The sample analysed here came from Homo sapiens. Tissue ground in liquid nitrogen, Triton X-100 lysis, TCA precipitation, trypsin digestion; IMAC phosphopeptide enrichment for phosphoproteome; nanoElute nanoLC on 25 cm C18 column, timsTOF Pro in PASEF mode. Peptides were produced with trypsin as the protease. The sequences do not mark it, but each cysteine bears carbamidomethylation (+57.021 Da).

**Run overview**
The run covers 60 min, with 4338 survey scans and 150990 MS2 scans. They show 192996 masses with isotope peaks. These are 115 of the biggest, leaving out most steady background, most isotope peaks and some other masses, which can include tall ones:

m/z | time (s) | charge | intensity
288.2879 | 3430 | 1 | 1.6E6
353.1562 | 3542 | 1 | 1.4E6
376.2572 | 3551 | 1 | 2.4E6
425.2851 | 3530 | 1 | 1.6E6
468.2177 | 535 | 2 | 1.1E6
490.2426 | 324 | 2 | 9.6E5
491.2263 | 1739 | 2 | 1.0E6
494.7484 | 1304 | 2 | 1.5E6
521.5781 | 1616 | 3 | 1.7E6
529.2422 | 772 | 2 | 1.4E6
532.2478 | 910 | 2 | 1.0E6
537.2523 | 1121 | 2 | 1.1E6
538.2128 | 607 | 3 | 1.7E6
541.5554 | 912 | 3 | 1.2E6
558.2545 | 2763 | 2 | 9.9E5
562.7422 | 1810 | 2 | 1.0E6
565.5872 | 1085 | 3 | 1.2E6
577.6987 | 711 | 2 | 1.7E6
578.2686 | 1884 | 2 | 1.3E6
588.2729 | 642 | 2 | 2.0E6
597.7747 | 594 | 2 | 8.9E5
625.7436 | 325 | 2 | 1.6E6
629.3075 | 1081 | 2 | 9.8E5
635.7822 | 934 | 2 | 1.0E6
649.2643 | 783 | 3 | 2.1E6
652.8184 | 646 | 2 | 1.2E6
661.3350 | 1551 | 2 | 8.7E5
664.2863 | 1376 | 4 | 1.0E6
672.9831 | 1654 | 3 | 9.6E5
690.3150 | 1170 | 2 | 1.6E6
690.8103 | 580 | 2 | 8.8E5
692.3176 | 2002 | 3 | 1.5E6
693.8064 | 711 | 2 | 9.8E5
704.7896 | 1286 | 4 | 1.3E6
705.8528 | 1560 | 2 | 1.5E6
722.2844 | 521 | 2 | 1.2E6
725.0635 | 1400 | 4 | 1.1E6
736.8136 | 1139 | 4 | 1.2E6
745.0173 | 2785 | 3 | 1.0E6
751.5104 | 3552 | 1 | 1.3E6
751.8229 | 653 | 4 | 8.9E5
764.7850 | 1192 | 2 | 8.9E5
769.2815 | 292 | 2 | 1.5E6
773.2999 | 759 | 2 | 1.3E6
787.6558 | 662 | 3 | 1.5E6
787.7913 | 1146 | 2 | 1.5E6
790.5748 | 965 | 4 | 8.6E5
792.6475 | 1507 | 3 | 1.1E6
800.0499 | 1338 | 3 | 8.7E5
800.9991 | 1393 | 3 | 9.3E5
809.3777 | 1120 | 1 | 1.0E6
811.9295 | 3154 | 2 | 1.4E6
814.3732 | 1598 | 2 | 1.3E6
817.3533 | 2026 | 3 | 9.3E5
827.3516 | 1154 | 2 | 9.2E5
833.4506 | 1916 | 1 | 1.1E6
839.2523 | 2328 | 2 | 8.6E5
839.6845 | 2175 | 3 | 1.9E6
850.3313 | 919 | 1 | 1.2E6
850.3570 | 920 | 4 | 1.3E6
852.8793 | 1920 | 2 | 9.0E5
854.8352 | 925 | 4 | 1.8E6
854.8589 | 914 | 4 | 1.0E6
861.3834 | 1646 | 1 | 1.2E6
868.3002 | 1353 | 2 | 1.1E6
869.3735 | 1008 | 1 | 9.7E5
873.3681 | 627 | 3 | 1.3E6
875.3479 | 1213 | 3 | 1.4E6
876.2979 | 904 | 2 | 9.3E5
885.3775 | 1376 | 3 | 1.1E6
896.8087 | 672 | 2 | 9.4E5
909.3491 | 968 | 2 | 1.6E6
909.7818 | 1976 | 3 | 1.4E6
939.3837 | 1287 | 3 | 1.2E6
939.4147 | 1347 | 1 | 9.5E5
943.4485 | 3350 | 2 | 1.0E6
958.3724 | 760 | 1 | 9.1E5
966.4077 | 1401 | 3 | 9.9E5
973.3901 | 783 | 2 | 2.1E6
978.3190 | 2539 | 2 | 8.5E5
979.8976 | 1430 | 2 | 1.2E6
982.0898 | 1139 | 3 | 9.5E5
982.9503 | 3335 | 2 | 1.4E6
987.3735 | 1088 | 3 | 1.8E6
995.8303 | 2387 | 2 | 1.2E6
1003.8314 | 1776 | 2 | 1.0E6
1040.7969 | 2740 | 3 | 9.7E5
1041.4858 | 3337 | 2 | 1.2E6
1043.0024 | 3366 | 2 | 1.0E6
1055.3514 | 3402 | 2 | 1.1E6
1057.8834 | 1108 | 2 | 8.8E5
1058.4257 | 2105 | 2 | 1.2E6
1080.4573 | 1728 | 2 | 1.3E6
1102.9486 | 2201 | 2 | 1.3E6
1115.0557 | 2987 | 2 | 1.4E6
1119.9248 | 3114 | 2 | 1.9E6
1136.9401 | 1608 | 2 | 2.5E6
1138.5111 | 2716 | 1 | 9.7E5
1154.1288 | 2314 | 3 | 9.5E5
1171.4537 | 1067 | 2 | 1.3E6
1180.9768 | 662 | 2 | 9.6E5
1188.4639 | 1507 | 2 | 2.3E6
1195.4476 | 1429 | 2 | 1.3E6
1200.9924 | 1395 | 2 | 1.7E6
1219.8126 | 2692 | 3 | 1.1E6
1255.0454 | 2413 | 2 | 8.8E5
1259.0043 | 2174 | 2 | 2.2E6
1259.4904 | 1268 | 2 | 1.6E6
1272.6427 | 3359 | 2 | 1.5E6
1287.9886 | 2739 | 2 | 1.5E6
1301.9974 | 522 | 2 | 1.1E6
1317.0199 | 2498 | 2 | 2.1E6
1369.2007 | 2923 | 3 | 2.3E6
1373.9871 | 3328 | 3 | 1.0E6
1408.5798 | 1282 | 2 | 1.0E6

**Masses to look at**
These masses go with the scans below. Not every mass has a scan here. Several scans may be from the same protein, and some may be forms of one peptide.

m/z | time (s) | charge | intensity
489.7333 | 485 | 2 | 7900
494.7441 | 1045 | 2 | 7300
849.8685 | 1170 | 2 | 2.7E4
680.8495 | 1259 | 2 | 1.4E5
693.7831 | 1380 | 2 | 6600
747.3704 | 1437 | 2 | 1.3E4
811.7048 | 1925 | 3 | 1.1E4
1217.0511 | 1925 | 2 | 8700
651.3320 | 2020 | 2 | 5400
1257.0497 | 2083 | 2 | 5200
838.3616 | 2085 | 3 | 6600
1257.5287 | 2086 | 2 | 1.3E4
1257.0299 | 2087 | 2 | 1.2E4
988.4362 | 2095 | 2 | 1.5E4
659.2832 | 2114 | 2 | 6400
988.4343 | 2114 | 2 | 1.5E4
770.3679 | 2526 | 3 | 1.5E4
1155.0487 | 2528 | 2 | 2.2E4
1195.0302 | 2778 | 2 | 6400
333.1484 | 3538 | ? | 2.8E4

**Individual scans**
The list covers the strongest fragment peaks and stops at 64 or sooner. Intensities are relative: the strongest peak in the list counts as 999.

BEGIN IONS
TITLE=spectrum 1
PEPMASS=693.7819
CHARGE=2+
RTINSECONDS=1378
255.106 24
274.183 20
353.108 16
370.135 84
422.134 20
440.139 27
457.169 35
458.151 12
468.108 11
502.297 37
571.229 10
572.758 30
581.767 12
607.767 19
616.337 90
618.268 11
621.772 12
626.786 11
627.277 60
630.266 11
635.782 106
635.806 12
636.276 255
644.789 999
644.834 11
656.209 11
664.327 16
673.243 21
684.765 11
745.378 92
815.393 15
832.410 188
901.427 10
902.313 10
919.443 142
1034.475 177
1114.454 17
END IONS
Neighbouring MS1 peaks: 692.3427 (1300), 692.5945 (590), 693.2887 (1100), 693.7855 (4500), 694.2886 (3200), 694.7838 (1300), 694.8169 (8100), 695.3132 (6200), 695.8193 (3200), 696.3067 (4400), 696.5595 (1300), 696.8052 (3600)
Best match: GS[Phospho]QDSSENDLVR, probability 99%
Protein: Villin-like protein (VILL, O15195)
Annotated peaks:
  274.183 y2
  502.297 y4
  616.337 y5
  745.378 y6
  832.410 y7
  919.443 y8
  1034.475 y9
  581.767 y10++
  468.108 b4
  901.427 y8-H2O
  572.758 y10-H2O++
  255.106 b3-H3PO4
  370.135 b4-H3PO4
  457.169 b5-H3PO4
  673.243 b7-H3PO4
  902.313 b9-H3PO4
  1114.454 b11-H3PO4
  644.789 prec-H3PO4++
  684.765 prec-H2O++

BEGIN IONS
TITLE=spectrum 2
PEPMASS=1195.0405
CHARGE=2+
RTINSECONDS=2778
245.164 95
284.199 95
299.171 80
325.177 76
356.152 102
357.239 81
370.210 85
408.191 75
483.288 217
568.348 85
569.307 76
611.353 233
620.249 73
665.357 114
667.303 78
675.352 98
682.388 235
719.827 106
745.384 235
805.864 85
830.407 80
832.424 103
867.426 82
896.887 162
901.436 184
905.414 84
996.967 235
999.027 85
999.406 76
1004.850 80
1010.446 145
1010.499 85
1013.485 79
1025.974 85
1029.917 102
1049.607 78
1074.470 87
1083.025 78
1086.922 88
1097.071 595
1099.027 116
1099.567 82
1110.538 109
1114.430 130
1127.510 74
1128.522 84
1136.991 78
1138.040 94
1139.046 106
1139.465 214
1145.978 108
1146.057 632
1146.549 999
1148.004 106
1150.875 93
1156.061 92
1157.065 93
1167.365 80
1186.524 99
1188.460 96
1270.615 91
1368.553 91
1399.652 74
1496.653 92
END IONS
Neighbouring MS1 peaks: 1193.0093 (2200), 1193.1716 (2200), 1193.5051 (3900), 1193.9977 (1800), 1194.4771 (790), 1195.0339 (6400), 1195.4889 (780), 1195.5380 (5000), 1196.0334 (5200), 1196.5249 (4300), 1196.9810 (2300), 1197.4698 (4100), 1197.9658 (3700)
Best match: AGAVALQALKGS[Phospho]QDS[Phospho]SENDLVR, probability 70%; AGAVALQALKGS[Phospho]QDSS[Phospho]ENDLVR, probability 30%
The peaks do not settle the modification site.
Protein: Villin-like protein (VILL, O15195)
Annotated peaks for the first candidate:
  745.384 y6
  832.424 y7
  999.406 y8
  1114.430 y9
  1010.446 y17++
  299.171 b4
  370.210 b5
  483.288 b6
  611.353 b7
  682.388 b8
  901.436 y8-H3PO4
  1368.553 y12-H3PO4
  1496.653 y13-H3PO4
  996.967 y18-H3PO4++
  1110.538 y21-H3PO4++
  665.357 b8-NH3
  1049.607 b12-H3PO4
  1146.057 prec-H3PO4++
  1186.524 prec-NH3++
  284.199 int. VAL
  1146.549 prec-H3PO4++ iso1

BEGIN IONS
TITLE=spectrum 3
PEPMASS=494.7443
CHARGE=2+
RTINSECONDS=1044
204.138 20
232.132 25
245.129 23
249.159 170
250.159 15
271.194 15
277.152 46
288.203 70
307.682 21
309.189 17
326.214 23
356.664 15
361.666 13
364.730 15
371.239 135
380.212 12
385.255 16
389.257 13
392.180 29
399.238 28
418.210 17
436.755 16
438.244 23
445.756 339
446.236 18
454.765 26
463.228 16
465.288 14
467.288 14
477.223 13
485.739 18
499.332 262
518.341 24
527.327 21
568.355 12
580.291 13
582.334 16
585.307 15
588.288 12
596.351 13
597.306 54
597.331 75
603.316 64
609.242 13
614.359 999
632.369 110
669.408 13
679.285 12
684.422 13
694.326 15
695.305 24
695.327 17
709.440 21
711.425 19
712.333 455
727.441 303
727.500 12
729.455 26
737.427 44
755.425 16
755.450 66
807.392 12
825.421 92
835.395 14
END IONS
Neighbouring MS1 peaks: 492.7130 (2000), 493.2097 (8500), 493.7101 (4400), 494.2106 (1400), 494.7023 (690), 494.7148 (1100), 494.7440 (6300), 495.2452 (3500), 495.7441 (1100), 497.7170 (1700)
Best match: YIDKT[Phospho]IR, probability 99%
Protein: U6 snRNA-associated Sm-like protein LSm7 (LSM7, Q9UK45)
Annotated peaks:
  288.203 y2
  597.306 y4
  712.333 y5
  356.664 y5++
  825.421 y6
  277.152 b2
  392.180 b3
  371.239 y3-H3PO4
  499.332 y4-H3PO4
  580.291 y4-NH3
  614.359 y5-H3PO4
  694.326 y5-H2O
  695.305 y5-NH3
  307.682 y5-H3PO4++
  727.441 y6-H3PO4
  807.392 y6-H2O
  603.316 b5-H3PO4
  249.159 a2
  445.756 prec-H3PO4++
  485.739 prec-H2O++

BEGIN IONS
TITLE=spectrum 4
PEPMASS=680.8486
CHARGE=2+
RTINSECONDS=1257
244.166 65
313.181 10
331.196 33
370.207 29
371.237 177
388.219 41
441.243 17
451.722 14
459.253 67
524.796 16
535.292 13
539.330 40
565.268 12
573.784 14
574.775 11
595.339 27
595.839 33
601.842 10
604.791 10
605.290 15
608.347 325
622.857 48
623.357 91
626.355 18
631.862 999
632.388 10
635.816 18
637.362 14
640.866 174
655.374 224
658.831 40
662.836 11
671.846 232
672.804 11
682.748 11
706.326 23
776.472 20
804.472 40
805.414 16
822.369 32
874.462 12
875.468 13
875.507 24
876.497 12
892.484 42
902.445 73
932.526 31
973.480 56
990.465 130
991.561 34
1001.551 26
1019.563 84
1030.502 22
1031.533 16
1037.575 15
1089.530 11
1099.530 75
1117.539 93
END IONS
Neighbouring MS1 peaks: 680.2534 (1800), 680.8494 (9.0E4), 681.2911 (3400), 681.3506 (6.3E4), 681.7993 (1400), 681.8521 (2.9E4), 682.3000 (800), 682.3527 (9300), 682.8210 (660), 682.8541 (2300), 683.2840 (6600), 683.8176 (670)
Best match: Y[Phospho]VILHVPQSPK, probability 85%
Protein: Villin-like protein (VILL, O15195)
Annotated peaks:
  244.166 y2
  331.196 y3
  459.253 y4
  655.374 y6
  706.326 b5
  902.445 b7
  451.722 b7++
  1030.502 b8
  1117.539 b9
  313.181 y3-H2O
  441.243 y4-H2O
  637.362 y6-H2O
  1099.530 b9-H2O
  631.862 prec-H3PO4++
  671.846 prec-H2O++

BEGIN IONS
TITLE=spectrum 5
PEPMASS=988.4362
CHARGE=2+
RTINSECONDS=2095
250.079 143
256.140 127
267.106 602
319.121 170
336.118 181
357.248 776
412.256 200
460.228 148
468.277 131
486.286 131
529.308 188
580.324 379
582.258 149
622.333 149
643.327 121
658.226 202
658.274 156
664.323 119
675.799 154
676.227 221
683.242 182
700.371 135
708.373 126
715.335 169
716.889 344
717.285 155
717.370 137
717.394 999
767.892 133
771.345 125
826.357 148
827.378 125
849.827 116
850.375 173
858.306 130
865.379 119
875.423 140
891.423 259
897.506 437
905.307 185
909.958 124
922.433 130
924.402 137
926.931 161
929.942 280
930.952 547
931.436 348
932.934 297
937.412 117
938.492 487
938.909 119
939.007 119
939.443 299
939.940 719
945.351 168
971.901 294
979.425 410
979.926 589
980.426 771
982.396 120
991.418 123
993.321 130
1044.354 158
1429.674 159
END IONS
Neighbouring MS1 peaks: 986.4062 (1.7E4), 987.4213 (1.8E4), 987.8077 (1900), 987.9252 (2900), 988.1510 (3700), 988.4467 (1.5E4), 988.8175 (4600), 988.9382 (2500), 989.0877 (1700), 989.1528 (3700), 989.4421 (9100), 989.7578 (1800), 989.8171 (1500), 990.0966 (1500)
Best match: EHS[Phospho]LEDNSSPNSLEPLK, probability 90%
Protein: Synaptotagmin-like protein 2 (SYTL2, Q9HCH5)
Annotated peaks:
  357.248 y3
  486.286 y4
  897.506 y8
  1429.674 y13
  715.335 y13++
  267.106 b2
  676.227 b5
  905.307 b7
  468.277 y4-H2O
  658.226 b5-H2O
  849.827 b15-H2O++
  939.443 prec-H3PO4++
  979.425 prec-H2O++
  979.926 prec-NH3++
  980.426 prec-NH3++ iso1

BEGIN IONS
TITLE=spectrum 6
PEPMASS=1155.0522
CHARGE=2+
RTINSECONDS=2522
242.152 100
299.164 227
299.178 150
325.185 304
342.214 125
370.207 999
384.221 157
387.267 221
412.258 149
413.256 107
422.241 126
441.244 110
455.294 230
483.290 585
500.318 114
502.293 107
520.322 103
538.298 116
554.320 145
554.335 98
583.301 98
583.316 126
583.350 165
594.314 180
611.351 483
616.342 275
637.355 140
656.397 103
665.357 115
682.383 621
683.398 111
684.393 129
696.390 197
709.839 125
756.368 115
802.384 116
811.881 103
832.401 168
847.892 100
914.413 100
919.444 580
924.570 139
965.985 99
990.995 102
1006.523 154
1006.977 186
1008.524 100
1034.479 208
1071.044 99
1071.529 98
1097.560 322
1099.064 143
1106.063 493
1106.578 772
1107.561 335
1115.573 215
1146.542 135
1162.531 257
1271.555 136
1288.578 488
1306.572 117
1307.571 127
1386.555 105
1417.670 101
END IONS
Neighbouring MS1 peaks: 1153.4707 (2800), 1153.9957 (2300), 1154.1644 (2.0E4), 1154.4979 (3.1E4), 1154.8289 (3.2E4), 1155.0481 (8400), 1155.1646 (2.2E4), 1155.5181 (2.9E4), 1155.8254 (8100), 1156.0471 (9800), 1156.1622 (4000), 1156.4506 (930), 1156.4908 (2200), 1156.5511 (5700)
Against scan 1, this peptide measures about 922.54 Da heavier. Recurring here: scan 1's y4, y5, y7, y8 and y9.
Best match: AGAVALQALKGS[Phospho]QDSSENDLVR, probability 99%
Protein: Villin-like protein (VILL, O15195)
Annotated peaks:
  387.267 y3
  502.293 y4
  616.342 y5
  832.401 y7
  919.444 y8
  1034.479 y9
  1162.531 y10
  1386.555 y12
  370.207 b5
  483.290 b6
  611.351 b7
  682.383 b8
  1288.578 y12-H3PO4
  1006.523 y19-H3PO4++
  594.314 b7-NH3
  665.357 b8-NH3
  342.214 a5
  455.294 a6
  583.350 a7
  1106.063 prec-H3PO4++
  1146.542 prec-NH3++
  384.221 int. ALQA

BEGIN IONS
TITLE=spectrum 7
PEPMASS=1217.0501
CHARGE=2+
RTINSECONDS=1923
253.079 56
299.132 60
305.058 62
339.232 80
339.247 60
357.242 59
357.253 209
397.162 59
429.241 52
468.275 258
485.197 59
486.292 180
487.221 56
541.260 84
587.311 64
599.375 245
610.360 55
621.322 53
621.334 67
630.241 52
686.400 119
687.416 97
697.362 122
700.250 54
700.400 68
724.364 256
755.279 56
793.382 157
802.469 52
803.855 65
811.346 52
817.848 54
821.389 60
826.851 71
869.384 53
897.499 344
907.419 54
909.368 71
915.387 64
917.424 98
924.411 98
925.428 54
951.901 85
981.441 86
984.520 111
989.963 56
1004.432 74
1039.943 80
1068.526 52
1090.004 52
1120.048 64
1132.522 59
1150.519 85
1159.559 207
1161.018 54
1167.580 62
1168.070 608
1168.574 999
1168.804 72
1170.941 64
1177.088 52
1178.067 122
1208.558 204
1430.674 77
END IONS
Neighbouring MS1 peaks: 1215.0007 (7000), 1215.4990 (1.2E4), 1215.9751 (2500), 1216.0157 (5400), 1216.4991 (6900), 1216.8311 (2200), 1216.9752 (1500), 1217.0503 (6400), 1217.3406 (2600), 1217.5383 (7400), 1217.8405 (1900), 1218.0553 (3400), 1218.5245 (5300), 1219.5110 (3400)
Against scan 5, the neutral mass is about 457.23 Da heavier. Shared peaks include scan 5's y3, y4 and y8.
Best match: ISEKEHS[Phospho]LEDNSSPNSLEPLK, probability 55%; ISEKEHSLEDNSS[Phospho]PNSLEPLK, probability 20%; ISEKEHSLEDNS[Phospho]SPNSLEPLK, probability 20%
The peaks do not settle the modification site.
Protein: Synaptotagmin-like protein 2 (SYTL2, Q9HCH5)
Annotated peaks for the first candidate:
  357.253 y3
  486.292 y4
  599.375 y5
  686.400 y6
  897.499 y8
  984.520 y9
  587.311 b5
  724.364 b6
  1004.432 b8
  468.275 y4-H2O
  1167.580 y11-H2O
  1168.574 y11-NH3
  915.387 y16-NH3++
  793.382 b7-H3PO4
  1150.519 b10-H3PO4
  909.368 b16-NH3++
  925.428 b17-H3PO4++
  989.963 b18-H3PO4++
  1168.070 prec-H3PO4++
  1208.558 prec-NH3++
  299.132 int. SPN
  541.260 int. PNSLE

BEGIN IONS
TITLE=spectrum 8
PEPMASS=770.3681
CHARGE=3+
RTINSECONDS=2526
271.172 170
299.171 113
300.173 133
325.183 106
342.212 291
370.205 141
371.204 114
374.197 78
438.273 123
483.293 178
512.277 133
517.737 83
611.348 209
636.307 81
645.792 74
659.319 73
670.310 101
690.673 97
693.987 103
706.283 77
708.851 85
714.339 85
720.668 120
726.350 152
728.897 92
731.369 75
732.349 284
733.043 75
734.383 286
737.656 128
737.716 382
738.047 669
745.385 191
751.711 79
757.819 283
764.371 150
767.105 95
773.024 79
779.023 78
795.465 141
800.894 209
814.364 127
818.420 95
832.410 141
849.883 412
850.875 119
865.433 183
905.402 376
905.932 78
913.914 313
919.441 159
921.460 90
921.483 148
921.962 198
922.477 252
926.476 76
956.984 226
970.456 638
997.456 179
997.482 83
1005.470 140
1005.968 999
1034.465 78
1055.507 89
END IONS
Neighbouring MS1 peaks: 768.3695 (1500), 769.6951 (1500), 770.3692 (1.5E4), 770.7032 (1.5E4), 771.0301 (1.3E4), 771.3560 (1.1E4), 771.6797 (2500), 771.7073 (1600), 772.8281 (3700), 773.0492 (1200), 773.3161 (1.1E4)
Same neutral mass as scan 6, in a different charge state and at about the same time. The peaks in common include that scan's b5, b6, b7, y7, y8 and y9.
Best match: AGAVALQALKGS[Phospho]QDSSENDLVR, probability 99%
Protein: Villin-like protein (VILL, O15195)
Annotated peaks:
  745.385 y6
  832.410 y7
  919.441 y8
  1034.465 y9
  517.737 y9++
  757.819 y13++
  814.364 y14++
  849.883 y15++
  913.914 y16++
  970.456 y17++
  1005.968 y18++
  1055.507 y19++
  299.171 b4
  370.205 b5
  483.293 b6
  611.348 b7
  795.465 b9
  800.894 y15-H3PO4++
  905.402 y16-NH3++
  921.460 y17-H3PO4++
  956.984 y18-H3PO4++
  997.456 y18-NH3++
  342.212 a5
  737.716 prec-H3PO4+++
  764.371 prec-H2O+++
  738.047 prec-H3PO4+++ iso1
  921.962 y17-H3PO4++ iso1

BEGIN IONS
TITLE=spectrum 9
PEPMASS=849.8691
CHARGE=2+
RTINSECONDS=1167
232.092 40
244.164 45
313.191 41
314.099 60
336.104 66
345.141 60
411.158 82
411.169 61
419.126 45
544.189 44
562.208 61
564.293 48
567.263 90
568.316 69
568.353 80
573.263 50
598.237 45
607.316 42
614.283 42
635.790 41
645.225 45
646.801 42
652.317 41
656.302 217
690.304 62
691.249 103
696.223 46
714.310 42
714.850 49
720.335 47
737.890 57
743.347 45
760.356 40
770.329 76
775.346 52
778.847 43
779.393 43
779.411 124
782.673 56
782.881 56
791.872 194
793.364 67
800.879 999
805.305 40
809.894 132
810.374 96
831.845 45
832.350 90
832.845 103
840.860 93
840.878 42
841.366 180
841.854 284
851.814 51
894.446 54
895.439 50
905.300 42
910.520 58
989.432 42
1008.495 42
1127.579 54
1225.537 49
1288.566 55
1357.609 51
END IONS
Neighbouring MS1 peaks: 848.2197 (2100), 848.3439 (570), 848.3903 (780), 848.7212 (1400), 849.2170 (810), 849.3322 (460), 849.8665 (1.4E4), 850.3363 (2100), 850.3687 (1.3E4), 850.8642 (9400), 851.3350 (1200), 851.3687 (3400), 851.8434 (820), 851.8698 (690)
Best match: GSQDSSENDLVRS[Phospho]PK, probability 99%
Protein: Villin-like protein (VILL, O15195)
Annotated peaks:
  244.164 y2
  411.169 y3
  567.263 y4
  779.411 y6
  894.446 y7
  1008.495 y8
  656.302 y11++
  562.208 b6
  691.249 b7
  805.305 b8
  1288.566 b12
  313.191 y3-H3PO4
  568.353 y5-H3PO4
  910.520 y8-H3PO4
  607.316 y11-H3PO4++
  544.189 b6-H2O
  635.790 b12-H2O++
  1357.609 b13-H3PO4
  800.879 prec-H3PO4++
  840.860 prec-H2O++
  841.366 prec-NH3++

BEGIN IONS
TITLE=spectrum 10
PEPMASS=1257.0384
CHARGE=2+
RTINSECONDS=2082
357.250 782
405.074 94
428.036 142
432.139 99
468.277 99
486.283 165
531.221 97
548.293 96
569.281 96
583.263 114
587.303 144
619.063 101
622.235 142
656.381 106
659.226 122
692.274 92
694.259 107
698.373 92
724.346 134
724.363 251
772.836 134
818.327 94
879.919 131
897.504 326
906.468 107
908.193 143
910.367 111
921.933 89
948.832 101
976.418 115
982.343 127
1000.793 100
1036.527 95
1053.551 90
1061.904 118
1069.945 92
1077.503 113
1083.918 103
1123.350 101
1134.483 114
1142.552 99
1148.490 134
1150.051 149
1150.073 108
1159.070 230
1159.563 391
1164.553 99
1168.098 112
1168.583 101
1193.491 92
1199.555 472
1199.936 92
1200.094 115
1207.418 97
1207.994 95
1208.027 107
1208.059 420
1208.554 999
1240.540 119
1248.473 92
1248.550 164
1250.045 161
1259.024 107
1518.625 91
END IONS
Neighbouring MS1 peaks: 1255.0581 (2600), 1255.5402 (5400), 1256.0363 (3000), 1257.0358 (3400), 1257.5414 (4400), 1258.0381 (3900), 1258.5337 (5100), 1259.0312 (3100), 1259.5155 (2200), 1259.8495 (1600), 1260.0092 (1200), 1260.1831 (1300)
Best match: ISEKEHS[Phospho]LEDNSS[Phospho]PNSLEPLK, probability 65%; ISEKEHS[Phospho]LEDNS[Phospho]SPNSLEPLK, probability 20%
The peaks do not settle the modification site.
Protein: Synaptotagmin-like protein 2 (SYTL2, Q9HCH5)
Annotated peaks for the first candidate:
  357.250 y3
  897.504 y8
  587.303 b5
  724.363 b6
  468.277 y4-H2O
  1053.551 y10-H3PO4
  906.468 b8-H3PO4
  1208.059 prec-H3PO4++
  1208.554 prec-H3PO4++ iso1

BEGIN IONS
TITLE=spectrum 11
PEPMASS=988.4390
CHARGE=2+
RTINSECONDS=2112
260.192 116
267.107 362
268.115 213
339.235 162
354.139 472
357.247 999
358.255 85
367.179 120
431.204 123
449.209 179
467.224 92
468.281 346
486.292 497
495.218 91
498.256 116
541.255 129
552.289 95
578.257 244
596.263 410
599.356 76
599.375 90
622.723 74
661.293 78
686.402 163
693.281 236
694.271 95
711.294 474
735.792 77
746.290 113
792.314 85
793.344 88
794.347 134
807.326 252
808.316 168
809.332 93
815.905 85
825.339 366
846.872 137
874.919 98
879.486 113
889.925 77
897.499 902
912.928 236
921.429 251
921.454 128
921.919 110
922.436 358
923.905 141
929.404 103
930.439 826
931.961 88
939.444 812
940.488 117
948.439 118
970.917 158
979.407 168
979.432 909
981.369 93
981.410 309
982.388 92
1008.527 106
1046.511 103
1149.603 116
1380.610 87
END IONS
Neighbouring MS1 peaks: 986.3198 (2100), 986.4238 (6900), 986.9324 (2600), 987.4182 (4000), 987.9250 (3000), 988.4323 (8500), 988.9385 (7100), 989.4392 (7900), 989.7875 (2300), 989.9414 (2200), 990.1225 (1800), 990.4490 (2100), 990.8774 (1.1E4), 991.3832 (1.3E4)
Same precursor as scan 5 and at about the same time. A modification may sit on another residue here, which would move the fragments between the two sites. The peaks in common include that scan's b2, y3, y4 and y8.
Best match: EHSLEDNSS[Phospho]PNSLEPLK, probability 75%; EHSLEDNS[Phospho]SPNSLEPLK, probability 25%
The peaks do not settle the modification site.
Protein: Synaptotagmin-like protein 2 (SYTL2, Q9HCH5)
Annotated peaks for the first candidate:
  260.192 y2
  357.247 y3
  486.292 y4
  599.375 y5
  686.402 y6
  897.499 y8
  1380.610 y12
  923.905 y16++
  267.107 b2
  354.139 b3
  467.224 b4
  596.263 b5
  711.294 b6
  825.339 b7
  339.235 y3-H2O
  468.281 y4-H2O
  879.486 y8-H2O
  1046.511 y9-H2O
  846.872 y15-NH3++
  874.919 y16-H3PO4++
  449.209 b4-H2O
  578.257 b5-H2O
  693.281 b6-H2O
  807.326 b7-H2O
  808.316 b7-NH3
  981.410 b9-H3PO4
  939.444 prec-H3PO4++
  979.432 prec-H2O++
  541.255 int. PNSLE

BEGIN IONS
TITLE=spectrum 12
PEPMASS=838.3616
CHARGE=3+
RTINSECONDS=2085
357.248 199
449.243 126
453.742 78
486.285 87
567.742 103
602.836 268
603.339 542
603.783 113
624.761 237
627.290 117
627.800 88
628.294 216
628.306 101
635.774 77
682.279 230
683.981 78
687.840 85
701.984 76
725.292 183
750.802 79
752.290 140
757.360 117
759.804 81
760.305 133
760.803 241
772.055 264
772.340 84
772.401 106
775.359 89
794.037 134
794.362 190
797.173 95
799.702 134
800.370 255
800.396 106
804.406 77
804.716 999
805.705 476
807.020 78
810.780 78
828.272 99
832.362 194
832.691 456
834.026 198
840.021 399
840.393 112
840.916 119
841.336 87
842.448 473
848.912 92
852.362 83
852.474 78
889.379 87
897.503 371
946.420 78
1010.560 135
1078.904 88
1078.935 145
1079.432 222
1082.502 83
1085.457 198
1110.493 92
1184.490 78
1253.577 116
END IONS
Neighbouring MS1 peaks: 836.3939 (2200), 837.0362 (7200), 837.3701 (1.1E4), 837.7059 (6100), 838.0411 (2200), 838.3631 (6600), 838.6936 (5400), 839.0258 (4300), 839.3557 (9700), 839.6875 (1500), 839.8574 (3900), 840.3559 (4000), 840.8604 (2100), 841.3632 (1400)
Best match: ISEKEHS[Phospho]LEDNSS[Phospho]PNSLEPLK, probability 50%; IS[Phospho]EKEHSLEDNSS[Phospho]PNSLEPLK, probability 30%
The peaks do not settle the modification site.
Protein: Synaptotagmin-like protein 2 (SYTL2, Q9HCH5), if the peptide is right
Annotated peaks for the first candidate:
  357.248 y3
  486.285 y4
  897.503 y8
  624.761 b10++
  725.292 b12++
  1078.935 b18++
  453.742 b8-H3PO4++
  759.804 b13-H3PO4++
  805.705 prec-H3PO4+++
  832.362 prec-H2O+++
  832.691 prec-NH3+++
  760.305 b13-H3PO4++ iso1
  760.803 b13-H3PO4++ iso2
  1079.432 b18++ iso1

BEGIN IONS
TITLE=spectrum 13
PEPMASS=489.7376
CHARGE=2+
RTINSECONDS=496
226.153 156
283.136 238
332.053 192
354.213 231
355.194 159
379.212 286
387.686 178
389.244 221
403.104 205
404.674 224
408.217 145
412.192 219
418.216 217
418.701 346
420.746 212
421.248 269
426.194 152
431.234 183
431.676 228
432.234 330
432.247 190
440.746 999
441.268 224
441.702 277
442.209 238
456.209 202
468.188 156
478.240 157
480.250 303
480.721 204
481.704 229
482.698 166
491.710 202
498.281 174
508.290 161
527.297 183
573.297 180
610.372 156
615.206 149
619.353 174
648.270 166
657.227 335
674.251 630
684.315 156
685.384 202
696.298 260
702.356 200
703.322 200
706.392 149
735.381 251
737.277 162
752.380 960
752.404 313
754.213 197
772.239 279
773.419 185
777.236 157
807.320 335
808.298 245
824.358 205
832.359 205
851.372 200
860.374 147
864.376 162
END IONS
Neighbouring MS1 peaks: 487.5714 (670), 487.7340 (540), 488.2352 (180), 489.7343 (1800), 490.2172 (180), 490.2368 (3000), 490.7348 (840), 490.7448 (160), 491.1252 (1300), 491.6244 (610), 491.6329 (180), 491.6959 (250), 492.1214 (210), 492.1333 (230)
Best match: KPNVS[Phospho]PEK, probability 98%
Protein: Synaptotagmin-like protein 2 (SYTL2, Q9HCH5)
Annotated peaks:
  226.153 b2
  703.322 b6
  832.359 b7
  355.194 y3-H2O
  752.404 y7-H3PO4
  421.248 b4-H2O
  508.290 b5-H3PO4
  440.746 prec-H3PO4++

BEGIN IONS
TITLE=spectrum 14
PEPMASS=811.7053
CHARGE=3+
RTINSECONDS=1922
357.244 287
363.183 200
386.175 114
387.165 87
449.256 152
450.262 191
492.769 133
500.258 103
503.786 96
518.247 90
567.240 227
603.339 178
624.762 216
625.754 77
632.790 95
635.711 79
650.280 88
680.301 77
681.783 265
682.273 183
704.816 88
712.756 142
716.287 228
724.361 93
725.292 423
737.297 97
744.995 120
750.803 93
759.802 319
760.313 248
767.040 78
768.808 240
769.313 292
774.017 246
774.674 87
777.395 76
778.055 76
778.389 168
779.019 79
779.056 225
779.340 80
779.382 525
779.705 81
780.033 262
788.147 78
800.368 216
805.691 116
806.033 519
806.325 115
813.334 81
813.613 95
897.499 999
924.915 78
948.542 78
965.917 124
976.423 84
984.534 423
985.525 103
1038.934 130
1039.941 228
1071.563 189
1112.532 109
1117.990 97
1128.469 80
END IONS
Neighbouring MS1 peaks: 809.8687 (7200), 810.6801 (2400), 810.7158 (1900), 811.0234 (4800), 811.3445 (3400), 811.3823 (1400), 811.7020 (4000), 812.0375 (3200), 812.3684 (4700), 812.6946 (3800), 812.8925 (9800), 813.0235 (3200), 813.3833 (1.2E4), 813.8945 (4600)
Best match: ISEKEHS[Phospho]LEDNSSPNSLEPLK, probability 80%; IS[Phospho]EKEHSLEDNSSPNSLEPLK, probability 5%
The peaks do not settle the modification site.
Protein: Synaptotagmin-like protein 2 (SYTL2, Q9HCH5)
Annotated peaks for the first candidate:
  357.244 y3
  897.499 y8
  449.256 y8++
  984.534 y9
  492.769 y9++
  1071.563 y10
  774.017 y20+++
  724.361 b6
  567.240 b9++
  624.762 b10++
  681.783 b11++
  725.292 b12++
  768.808 b13++
  1038.934 b18++
  518.247 b9-H3PO4++
  632.790 b11-H3PO4++
  716.287 b12-H2O++
  759.802 b13-H2O++
  760.313 b13-NH3++
  965.917 b17-NH3++
  779.056 prec-H3PO4+++
  805.691 prec-H2O+++
  806.033 prec-NH3+++
  769.313 b13++ iso1

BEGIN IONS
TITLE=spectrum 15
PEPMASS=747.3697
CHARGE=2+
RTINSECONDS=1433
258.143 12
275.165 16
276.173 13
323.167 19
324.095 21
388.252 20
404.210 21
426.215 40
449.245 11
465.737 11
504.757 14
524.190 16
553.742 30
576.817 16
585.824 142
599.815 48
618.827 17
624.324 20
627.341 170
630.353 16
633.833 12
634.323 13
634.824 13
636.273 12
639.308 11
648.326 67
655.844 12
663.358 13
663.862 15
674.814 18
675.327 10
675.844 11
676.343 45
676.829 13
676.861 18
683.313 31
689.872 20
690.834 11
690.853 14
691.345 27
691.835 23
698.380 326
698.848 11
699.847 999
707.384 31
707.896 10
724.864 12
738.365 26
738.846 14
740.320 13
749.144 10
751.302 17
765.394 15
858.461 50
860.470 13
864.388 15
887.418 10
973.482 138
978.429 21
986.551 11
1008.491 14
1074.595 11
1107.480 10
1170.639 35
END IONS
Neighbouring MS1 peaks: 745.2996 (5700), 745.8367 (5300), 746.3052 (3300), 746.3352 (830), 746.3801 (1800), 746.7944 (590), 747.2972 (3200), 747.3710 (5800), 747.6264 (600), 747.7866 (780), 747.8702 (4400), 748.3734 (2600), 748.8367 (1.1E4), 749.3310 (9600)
Best match: AAT[Phospho]PSKDINQLQK, probability 99%
Protein: Villin-like protein (VILL, O15195)
Annotated peaks:
  275.165 y2
  388.252 y3
  630.353 y5
  858.461 y7
  986.551 y8
  1170.639 y10
  585.824 y10++
  676.343 y11++
  324.095 b3
  636.273 b6
  751.302 b7
  864.388 b8
  978.429 b9
  553.742 b10++
  258.143 y2-NH3
  576.817 y10-H2O++
  627.341 y11-H3PO4++
  323.167 b4-H3PO4
  1008.491 b10-H3PO4
  504.757 b10-H3PO4++
  698.380 prec-H3PO4++
  738.365 prec-H2O++
  738.846 prec-NH3++

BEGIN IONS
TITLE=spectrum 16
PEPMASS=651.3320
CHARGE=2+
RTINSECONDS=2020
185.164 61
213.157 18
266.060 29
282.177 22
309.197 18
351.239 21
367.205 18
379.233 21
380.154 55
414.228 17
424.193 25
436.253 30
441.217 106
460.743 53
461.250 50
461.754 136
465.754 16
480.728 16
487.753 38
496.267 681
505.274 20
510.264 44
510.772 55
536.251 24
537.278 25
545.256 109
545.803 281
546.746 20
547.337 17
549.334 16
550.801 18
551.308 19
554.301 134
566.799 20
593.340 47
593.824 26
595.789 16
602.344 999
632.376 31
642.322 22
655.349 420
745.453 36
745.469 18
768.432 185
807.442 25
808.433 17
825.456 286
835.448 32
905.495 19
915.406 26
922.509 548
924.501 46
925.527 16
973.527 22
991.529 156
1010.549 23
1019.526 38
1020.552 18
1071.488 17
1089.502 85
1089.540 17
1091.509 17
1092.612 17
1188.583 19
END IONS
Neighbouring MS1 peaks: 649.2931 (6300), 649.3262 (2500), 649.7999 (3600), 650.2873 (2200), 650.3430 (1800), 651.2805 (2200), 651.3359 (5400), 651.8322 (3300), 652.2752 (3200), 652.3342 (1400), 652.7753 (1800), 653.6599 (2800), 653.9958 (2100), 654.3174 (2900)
Best match: IVS[Phospho]PGLTIHER, probability 99%
Protein: Synaptotagmin-like protein 2 (SYTL2, Q9HCH5)
Annotated peaks:
  441.217 y3
  554.301 y4
  655.349 y5
  768.432 y6
  825.456 y7
  922.509 y8
  461.754 y8++
  1089.502 y9
  545.256 y9++
  1188.583 y10
  213.157 b2
  380.154 b3
  424.193 y3-NH3
  537.278 y4-NH3
  807.442 y7-H2O
  808.433 y7-NH3
  905.495 y8-NH3
  991.529 y9-H3PO4
  1071.488 y9-H2O
  496.267 y9-H3PO4++
  536.251 y9-H2O++
  545.803 y10-H3PO4++
  282.177 b3-H3PO4
  379.233 b4-H3PO4
  436.253 b5-H3PO4
  549.334 b6-H3PO4
  185.164 a2
  602.344 prec-H3PO4++
  642.322 prec-H2O++

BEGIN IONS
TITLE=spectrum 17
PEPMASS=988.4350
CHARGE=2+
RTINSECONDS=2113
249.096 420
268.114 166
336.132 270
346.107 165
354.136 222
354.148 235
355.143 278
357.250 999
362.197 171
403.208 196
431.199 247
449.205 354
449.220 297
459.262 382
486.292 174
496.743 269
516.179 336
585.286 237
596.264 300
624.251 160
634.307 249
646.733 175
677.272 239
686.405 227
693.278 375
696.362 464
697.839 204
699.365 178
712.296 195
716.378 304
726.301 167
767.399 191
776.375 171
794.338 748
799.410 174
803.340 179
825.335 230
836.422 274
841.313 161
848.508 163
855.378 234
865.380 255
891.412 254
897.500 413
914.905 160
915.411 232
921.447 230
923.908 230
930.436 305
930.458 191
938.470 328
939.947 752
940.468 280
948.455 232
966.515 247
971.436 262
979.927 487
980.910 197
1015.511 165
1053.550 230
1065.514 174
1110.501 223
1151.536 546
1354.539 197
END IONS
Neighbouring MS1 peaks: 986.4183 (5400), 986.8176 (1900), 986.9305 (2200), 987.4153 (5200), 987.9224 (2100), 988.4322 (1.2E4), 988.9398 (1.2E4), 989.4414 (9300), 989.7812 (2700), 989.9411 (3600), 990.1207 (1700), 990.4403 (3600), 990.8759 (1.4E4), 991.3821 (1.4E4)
Same precursor as scan 5 and at about the same time. A modification may sit on another residue here, which would move the fragments between the two sites. The peaks in common include that scan's y3, y4 and y8.
Best match: EHSLEDNSS[Phospho]PNSLEPLK, probability 90%; EHSLEDNS[Phospho]SPNSLEPLK, probability 10%
The peaks do not settle the modification site.
Protein: Synaptotagmin-like protein 2 (SYTL2, Q9HCH5)
Annotated peaks for the first candidate:
  357.250 y3
  486.292 y4
  686.405 y6
  897.500 y8
  1151.536 y10
  855.378 y15++
  923.908 y16++
  354.136 b3
  596.264 b5
  825.335 b7
  966.515 y9-H3PO4
  1053.550 y10-H3PO4
  803.340 y14-NH3++
  914.905 y16-H2O++
  915.411 y16-NH3++
  249.096 b2-H2O
  336.132 b3-H2O
  449.220 b4-H2O
  693.278 b6-H2O
  979.927 prec-NH3++

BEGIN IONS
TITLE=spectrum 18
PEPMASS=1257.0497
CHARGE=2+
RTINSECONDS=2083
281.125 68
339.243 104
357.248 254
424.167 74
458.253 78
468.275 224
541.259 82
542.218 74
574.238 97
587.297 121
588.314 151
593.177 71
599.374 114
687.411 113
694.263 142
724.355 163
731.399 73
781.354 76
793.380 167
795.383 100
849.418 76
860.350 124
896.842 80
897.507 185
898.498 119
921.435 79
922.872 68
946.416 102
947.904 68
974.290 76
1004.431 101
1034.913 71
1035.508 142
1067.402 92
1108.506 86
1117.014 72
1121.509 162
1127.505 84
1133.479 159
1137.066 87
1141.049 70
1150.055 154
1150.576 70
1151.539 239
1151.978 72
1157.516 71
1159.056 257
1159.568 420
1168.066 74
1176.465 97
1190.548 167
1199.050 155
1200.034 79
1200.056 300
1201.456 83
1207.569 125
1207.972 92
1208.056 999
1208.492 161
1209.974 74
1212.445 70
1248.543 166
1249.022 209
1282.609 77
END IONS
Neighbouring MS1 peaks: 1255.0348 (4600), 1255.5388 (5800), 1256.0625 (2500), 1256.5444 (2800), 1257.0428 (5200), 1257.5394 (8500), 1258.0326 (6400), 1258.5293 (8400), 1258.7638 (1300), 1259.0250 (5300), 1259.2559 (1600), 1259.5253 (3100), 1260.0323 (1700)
Compared with scan 17, the neutral mass is about 537.23 Da heavier. Shared peaks include scan 17's y3, y8 and y10. Moved by the same mass: scan 17's b5 to 1133.479 (b9 here).
Best match: ISEKEHS[Phospho]LEDNSS[Phospho]PNSLEPLK, probability 75%; ISEKEHS[Phospho]LEDNS[Phospho]SPNSLEPLK, probability 20%
The peaks do not settle the modification site.
Protein: Synaptotagmin-like protein 2 (SYTL2, Q9HCH5)
Annotated peaks for the first candidate:
  357.248 y3
  599.374 y5
  897.507 y8
  1151.539 y10
  458.253 b4
  587.297 b5
  724.355 b6
  1004.431 b8
  1133.479 b9
  468.275 y4-H2O
  1282.609 y12-H3PO4
  793.380 b7-H3PO4
  1035.508 b9-H3PO4
  1208.056 prec-H3PO4++
  1248.543 prec-NH3++
  541.259 int. PNSLE

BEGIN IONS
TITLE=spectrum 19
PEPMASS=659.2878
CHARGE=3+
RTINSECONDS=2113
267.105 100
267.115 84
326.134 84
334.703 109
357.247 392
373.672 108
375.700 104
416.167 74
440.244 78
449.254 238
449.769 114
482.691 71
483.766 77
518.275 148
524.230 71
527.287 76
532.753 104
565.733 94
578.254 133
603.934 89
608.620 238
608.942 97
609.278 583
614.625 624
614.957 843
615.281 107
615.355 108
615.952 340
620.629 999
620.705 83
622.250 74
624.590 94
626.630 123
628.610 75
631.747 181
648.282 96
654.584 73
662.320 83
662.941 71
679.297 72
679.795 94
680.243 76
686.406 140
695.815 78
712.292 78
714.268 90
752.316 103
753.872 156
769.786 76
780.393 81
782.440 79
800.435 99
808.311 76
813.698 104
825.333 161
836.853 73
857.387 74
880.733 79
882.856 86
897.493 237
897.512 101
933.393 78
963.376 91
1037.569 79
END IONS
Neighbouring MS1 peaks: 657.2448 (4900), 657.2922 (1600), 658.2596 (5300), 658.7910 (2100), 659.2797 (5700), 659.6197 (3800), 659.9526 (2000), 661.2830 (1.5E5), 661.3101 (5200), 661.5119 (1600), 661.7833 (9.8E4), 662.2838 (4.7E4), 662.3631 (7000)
The same neutral mass as scan 17, in a different charge state and at about the same time. The peaks in common include scan 17's b7, y3, y6 and y8.
Best match: EHSLEDNSS[Phospho]PNSLEPLK, probability 85%
Protein: Synaptotagmin-like protein 2 (SYTL2, Q9HCH5)
Annotated peaks:
  357.247 y3
  686.406 y6
  800.435 y7
  897.512 y8
  449.254 y8++
  532.753 y9++
  267.105 b2
  825.333 b7
  334.703 y6-H2O++
  782.440 y7-H2O
  440.244 y8-H2O++
  483.766 y9-H3PO4++
  527.287 y10-H3PO4++
  578.254 b5-H2O
  808.311 b7-NH3
  680.243 b12-H2O++
  626.630 prec-H3PO4+++

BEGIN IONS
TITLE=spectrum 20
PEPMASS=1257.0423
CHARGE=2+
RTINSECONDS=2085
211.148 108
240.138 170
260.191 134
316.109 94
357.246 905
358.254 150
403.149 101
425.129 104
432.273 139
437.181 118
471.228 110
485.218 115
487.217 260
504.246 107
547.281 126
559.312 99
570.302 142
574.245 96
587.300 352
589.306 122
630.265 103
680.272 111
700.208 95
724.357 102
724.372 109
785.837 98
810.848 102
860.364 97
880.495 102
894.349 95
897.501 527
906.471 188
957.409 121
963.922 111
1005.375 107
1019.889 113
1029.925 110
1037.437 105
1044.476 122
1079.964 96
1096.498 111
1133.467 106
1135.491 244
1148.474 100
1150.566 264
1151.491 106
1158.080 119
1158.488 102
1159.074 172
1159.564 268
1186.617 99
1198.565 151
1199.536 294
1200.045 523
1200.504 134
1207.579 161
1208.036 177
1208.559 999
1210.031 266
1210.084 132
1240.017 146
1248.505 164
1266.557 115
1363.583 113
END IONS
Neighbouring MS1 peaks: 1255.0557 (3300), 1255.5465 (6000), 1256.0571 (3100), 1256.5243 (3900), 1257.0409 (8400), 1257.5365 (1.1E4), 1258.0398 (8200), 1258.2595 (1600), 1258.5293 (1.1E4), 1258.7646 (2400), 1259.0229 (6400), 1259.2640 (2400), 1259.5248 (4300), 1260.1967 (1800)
Relative to scan 17, this peptide measures about 537.21 Da heavier. Shared peaks include scan 17's y3 and y8. Moved by the same mass: that scan's b5 to 1133.467 (b9 here).
Best match: ISEKEHS[Phospho]LEDNSS[Phospho]PNSLEPLK, probability 75%; ISEKEHS[Phospho]LEDNS[Phospho]SPNSLEPLK, probability 15%
The peaks do not settle the modification site.
Protein: Synaptotagmin-like protein 2 (SYTL2, Q9HCH5)
Annotated peaks for the first candidate:
  260.191 y2
  357.246 y3
  897.501 y8
  1200.504 y20++
  587.300 b5
  724.357 b6
  1133.467 b9
  1248.505 b10
  1363.583 y12-NH3
  1019.889 y17-NH3++
  1148.474 y19-NH3++
  1151.491 y20-H3PO4++
  906.471 b8-H3PO4
  1005.375 b17-H2O++
  1029.925 b18-H3PO4++
  1208.036 prec-H3PO4++

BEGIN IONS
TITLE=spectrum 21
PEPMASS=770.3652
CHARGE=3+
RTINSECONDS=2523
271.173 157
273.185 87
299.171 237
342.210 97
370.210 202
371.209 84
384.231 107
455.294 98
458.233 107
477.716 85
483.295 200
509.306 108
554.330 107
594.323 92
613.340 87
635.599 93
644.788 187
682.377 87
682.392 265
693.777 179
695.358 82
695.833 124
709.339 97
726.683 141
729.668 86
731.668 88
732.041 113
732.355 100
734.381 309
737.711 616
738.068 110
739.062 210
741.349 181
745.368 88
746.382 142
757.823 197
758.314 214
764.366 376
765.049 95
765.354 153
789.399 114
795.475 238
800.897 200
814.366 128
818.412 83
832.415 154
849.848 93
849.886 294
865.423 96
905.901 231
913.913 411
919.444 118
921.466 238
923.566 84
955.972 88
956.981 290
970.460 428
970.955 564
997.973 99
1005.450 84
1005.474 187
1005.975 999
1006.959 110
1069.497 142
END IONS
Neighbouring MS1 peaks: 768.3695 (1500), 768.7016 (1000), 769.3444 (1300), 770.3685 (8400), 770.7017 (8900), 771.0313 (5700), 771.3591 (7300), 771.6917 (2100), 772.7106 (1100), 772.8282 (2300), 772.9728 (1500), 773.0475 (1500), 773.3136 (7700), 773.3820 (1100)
The same precursor as scan 8 and at about the same time. Shared peaks include scan 8's y7, y8, y13++, y14++, y15++, y16++, y17++ and y18++.
Best match: AGAVALQALKGS[Phospho]QDSSENDLVR, probability 85%
Protein: Villin-like protein (VILL, O15195)
Annotated peaks:
  832.415 y7
  919.444 y8
  693.777 y12++
  757.823 y13++
  814.366 y14++
  849.886 y15++
  913.913 y16++
  970.460 y17++
  1005.975 y18++
  299.171 b4
  370.210 b5
  483.295 b6
  682.392 b8
  795.475 b9
  923.566 b10
  695.833 b14++
  644.788 y12-H3PO4++
  800.897 y15-H3PO4++
  921.466 y17-H3PO4++
  956.981 y18-H3PO4++
  594.323 b7-NH3
  342.210 a5
  455.294 a6
  737.711 prec-H3PO4+++
  764.366 prec-H2O+++
  970.955 y17++ iso1

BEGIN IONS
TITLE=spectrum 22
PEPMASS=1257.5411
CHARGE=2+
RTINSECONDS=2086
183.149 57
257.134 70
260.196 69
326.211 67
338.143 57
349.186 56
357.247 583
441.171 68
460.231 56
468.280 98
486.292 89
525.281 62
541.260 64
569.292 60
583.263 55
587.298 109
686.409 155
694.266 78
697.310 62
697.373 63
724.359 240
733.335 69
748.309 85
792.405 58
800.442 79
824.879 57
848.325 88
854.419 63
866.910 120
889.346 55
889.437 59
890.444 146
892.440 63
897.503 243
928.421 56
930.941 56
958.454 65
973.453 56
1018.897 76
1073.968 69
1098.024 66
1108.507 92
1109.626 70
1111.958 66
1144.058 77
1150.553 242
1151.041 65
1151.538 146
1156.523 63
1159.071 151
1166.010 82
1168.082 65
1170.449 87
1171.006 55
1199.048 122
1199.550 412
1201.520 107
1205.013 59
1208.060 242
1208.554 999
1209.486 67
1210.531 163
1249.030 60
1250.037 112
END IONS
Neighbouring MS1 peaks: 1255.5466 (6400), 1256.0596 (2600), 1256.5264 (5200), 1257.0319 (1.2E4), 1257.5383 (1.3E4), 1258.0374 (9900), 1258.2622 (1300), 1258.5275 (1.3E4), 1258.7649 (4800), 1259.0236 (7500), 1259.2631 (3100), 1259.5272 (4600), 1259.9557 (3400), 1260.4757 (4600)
Best match: ISEKEHS[Phospho]LEDNSS[Phospho]PNSLEPLK isolated at M+1, probability 60%; ISEKEHS[Phospho]LEDNS[Phospho]SPNSLEPLK isolated at M+1, probability 20%; ISEKEHS[Phospho]LEDN[Deamidated]S[Phospho]SPNSLEPLK, probability 10%; ISEKEHSLEDNS[Phospho]S[Phospho]PNSLEPLK isolated at M+1, probability 10%
Protein: Synaptotagmin-like protein 2 (SYTL2, Q9HCH5)
Annotated peaks for the first candidate:
  260.196 y2
  357.247 y3
  486.292 y4
  686.409 y6
  800.442 y7
  897.503 y8
  1151.538 y10
  587.298 b5
  724.359 b6
  468.280 y4-H2O
  569.292 b5-H2O
  1150.553 b10-H3PO4
  848.325 b14-H2O++
  1208.060 prec-H3PO4++
  541.260 int. PNSLE
  1208.554 prec-H3PO4++ iso1

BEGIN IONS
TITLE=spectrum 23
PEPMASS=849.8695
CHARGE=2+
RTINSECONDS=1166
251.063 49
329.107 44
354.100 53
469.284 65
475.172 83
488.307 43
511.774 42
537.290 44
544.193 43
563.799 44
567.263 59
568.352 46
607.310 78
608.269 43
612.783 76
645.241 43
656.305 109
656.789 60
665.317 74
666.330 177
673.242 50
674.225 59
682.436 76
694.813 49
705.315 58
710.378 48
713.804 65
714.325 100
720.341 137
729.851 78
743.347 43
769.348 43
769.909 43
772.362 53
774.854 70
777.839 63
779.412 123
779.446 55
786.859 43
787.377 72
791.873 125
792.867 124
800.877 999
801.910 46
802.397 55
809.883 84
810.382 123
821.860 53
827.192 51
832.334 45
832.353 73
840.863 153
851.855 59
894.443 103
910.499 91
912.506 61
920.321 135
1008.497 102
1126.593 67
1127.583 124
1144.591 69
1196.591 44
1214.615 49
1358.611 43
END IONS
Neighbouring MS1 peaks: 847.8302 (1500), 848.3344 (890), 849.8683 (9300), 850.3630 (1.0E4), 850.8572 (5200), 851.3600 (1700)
The same precursor as scan 9 and at about the same time. Recurring here: scan 9's y4, y6, y7, y8 and y11++.
Best match: GSQDSSENDLVRS[Phospho]PK, probability 99%
Protein: Villin-like protein (VILL, O15195)
Annotated peaks:
  567.263 y4
  666.330 y5
  779.412 y6
  894.443 y7
  1008.497 y8
  612.783 y10++
  656.305 y11++
  713.804 y12++
  777.839 y13++
  475.172 b5
  920.321 b9
  469.284 y4-H3PO4
  568.352 y5-H3PO4
  910.499 y8-H3PO4
  1126.593 y10-H3PO4
  563.799 y10-H3PO4++
  607.310 y11-H3PO4++
  772.362 y14-H3PO4++
  544.193 b6-H2O
  673.242 b7-H2O
  674.225 b7-NH3
  800.877 prec-H3PO4++
  840.863 prec-H2O++

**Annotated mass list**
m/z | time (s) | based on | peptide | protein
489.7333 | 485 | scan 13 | KPNVS[Phospho]PEK | SYTL2
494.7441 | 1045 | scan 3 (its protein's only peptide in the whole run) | YIDKT[Phospho]IR | LSM7 (rests on one peptide)
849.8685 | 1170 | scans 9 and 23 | GSQDSSENDLVRS[Phospho]PK | VILL
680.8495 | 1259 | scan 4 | Y[Phospho]VILHVPQSPK | VILL
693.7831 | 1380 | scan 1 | GS[Phospho]QDSSENDLVR | VILL
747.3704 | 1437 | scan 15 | AAT[Phospho]PSKDINQLQK | VILL
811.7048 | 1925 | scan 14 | ISEKEHS[Phospho]LEDNSSPNSLEPLK (site uncertain) | SYTL2
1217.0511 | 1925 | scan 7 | ISEKEHS[Phospho]LEDNSSPNSLEPLK (site uncertain) | SYTL2
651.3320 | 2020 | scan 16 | IVS[Phospho]PGLTIHER | SYTL2
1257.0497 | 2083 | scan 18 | ISEKEHS[Phospho]LEDNSS[Phospho]PNSLEPLK (site uncertain) | SYTL2
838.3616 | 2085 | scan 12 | ISEKEHS[Phospho]LEDNSS[Phospho]PNSLEPLK (only a guess) | SYTL2, if the peptide is right
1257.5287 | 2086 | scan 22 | ISEKEHS[Phospho]LEDNSS[Phospho]PNSLEPLK isolated at M+1 (modification uncertain) | SYTL2
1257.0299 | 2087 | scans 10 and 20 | ISEKEHS[Phospho]LEDNSS[Phospho]PNSLEPLK (site uncertain) | SYTL2
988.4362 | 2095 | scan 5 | EHS[Phospho]LEDNSSPNSLEPLK | SYTL2
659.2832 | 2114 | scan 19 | EHSLEDNSS[Phospho]PNSLEPLK | SYTL2
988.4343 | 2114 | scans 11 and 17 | EHSLEDNSS[Phospho]PNSLEPLK (site uncertain) | SYTL2
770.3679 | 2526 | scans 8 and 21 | AGAVALQALKGS[Phospho]QDSSENDLVR | VILL
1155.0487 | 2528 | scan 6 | AGAVALQALKGS[Phospho]QDSSENDLVR | VILL
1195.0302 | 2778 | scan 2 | AGAVALQALKGS[Phospho]QDS[Phospho]SENDLVR (site uncertain) | VILL
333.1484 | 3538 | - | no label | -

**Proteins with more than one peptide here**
- Scans 1, 2, 4, 6, 8, 9, 15, 21 and 23: 5 peptides of Villin-like protein (VILL, O15195). These scans cover residues 41-51, 236-248 and 751-775 of its 856 residues.
- Scans 5, 7, 10, 11, 13, 14, 16, 17, 18, 19, 20 and 22: 4 peptides of Synaptotagmin-like protein 2 (SYTL2, Q9HCH5). These scans cover residues 150-157 and 299-330 of its 934 residues. Scan 12 may belong here too.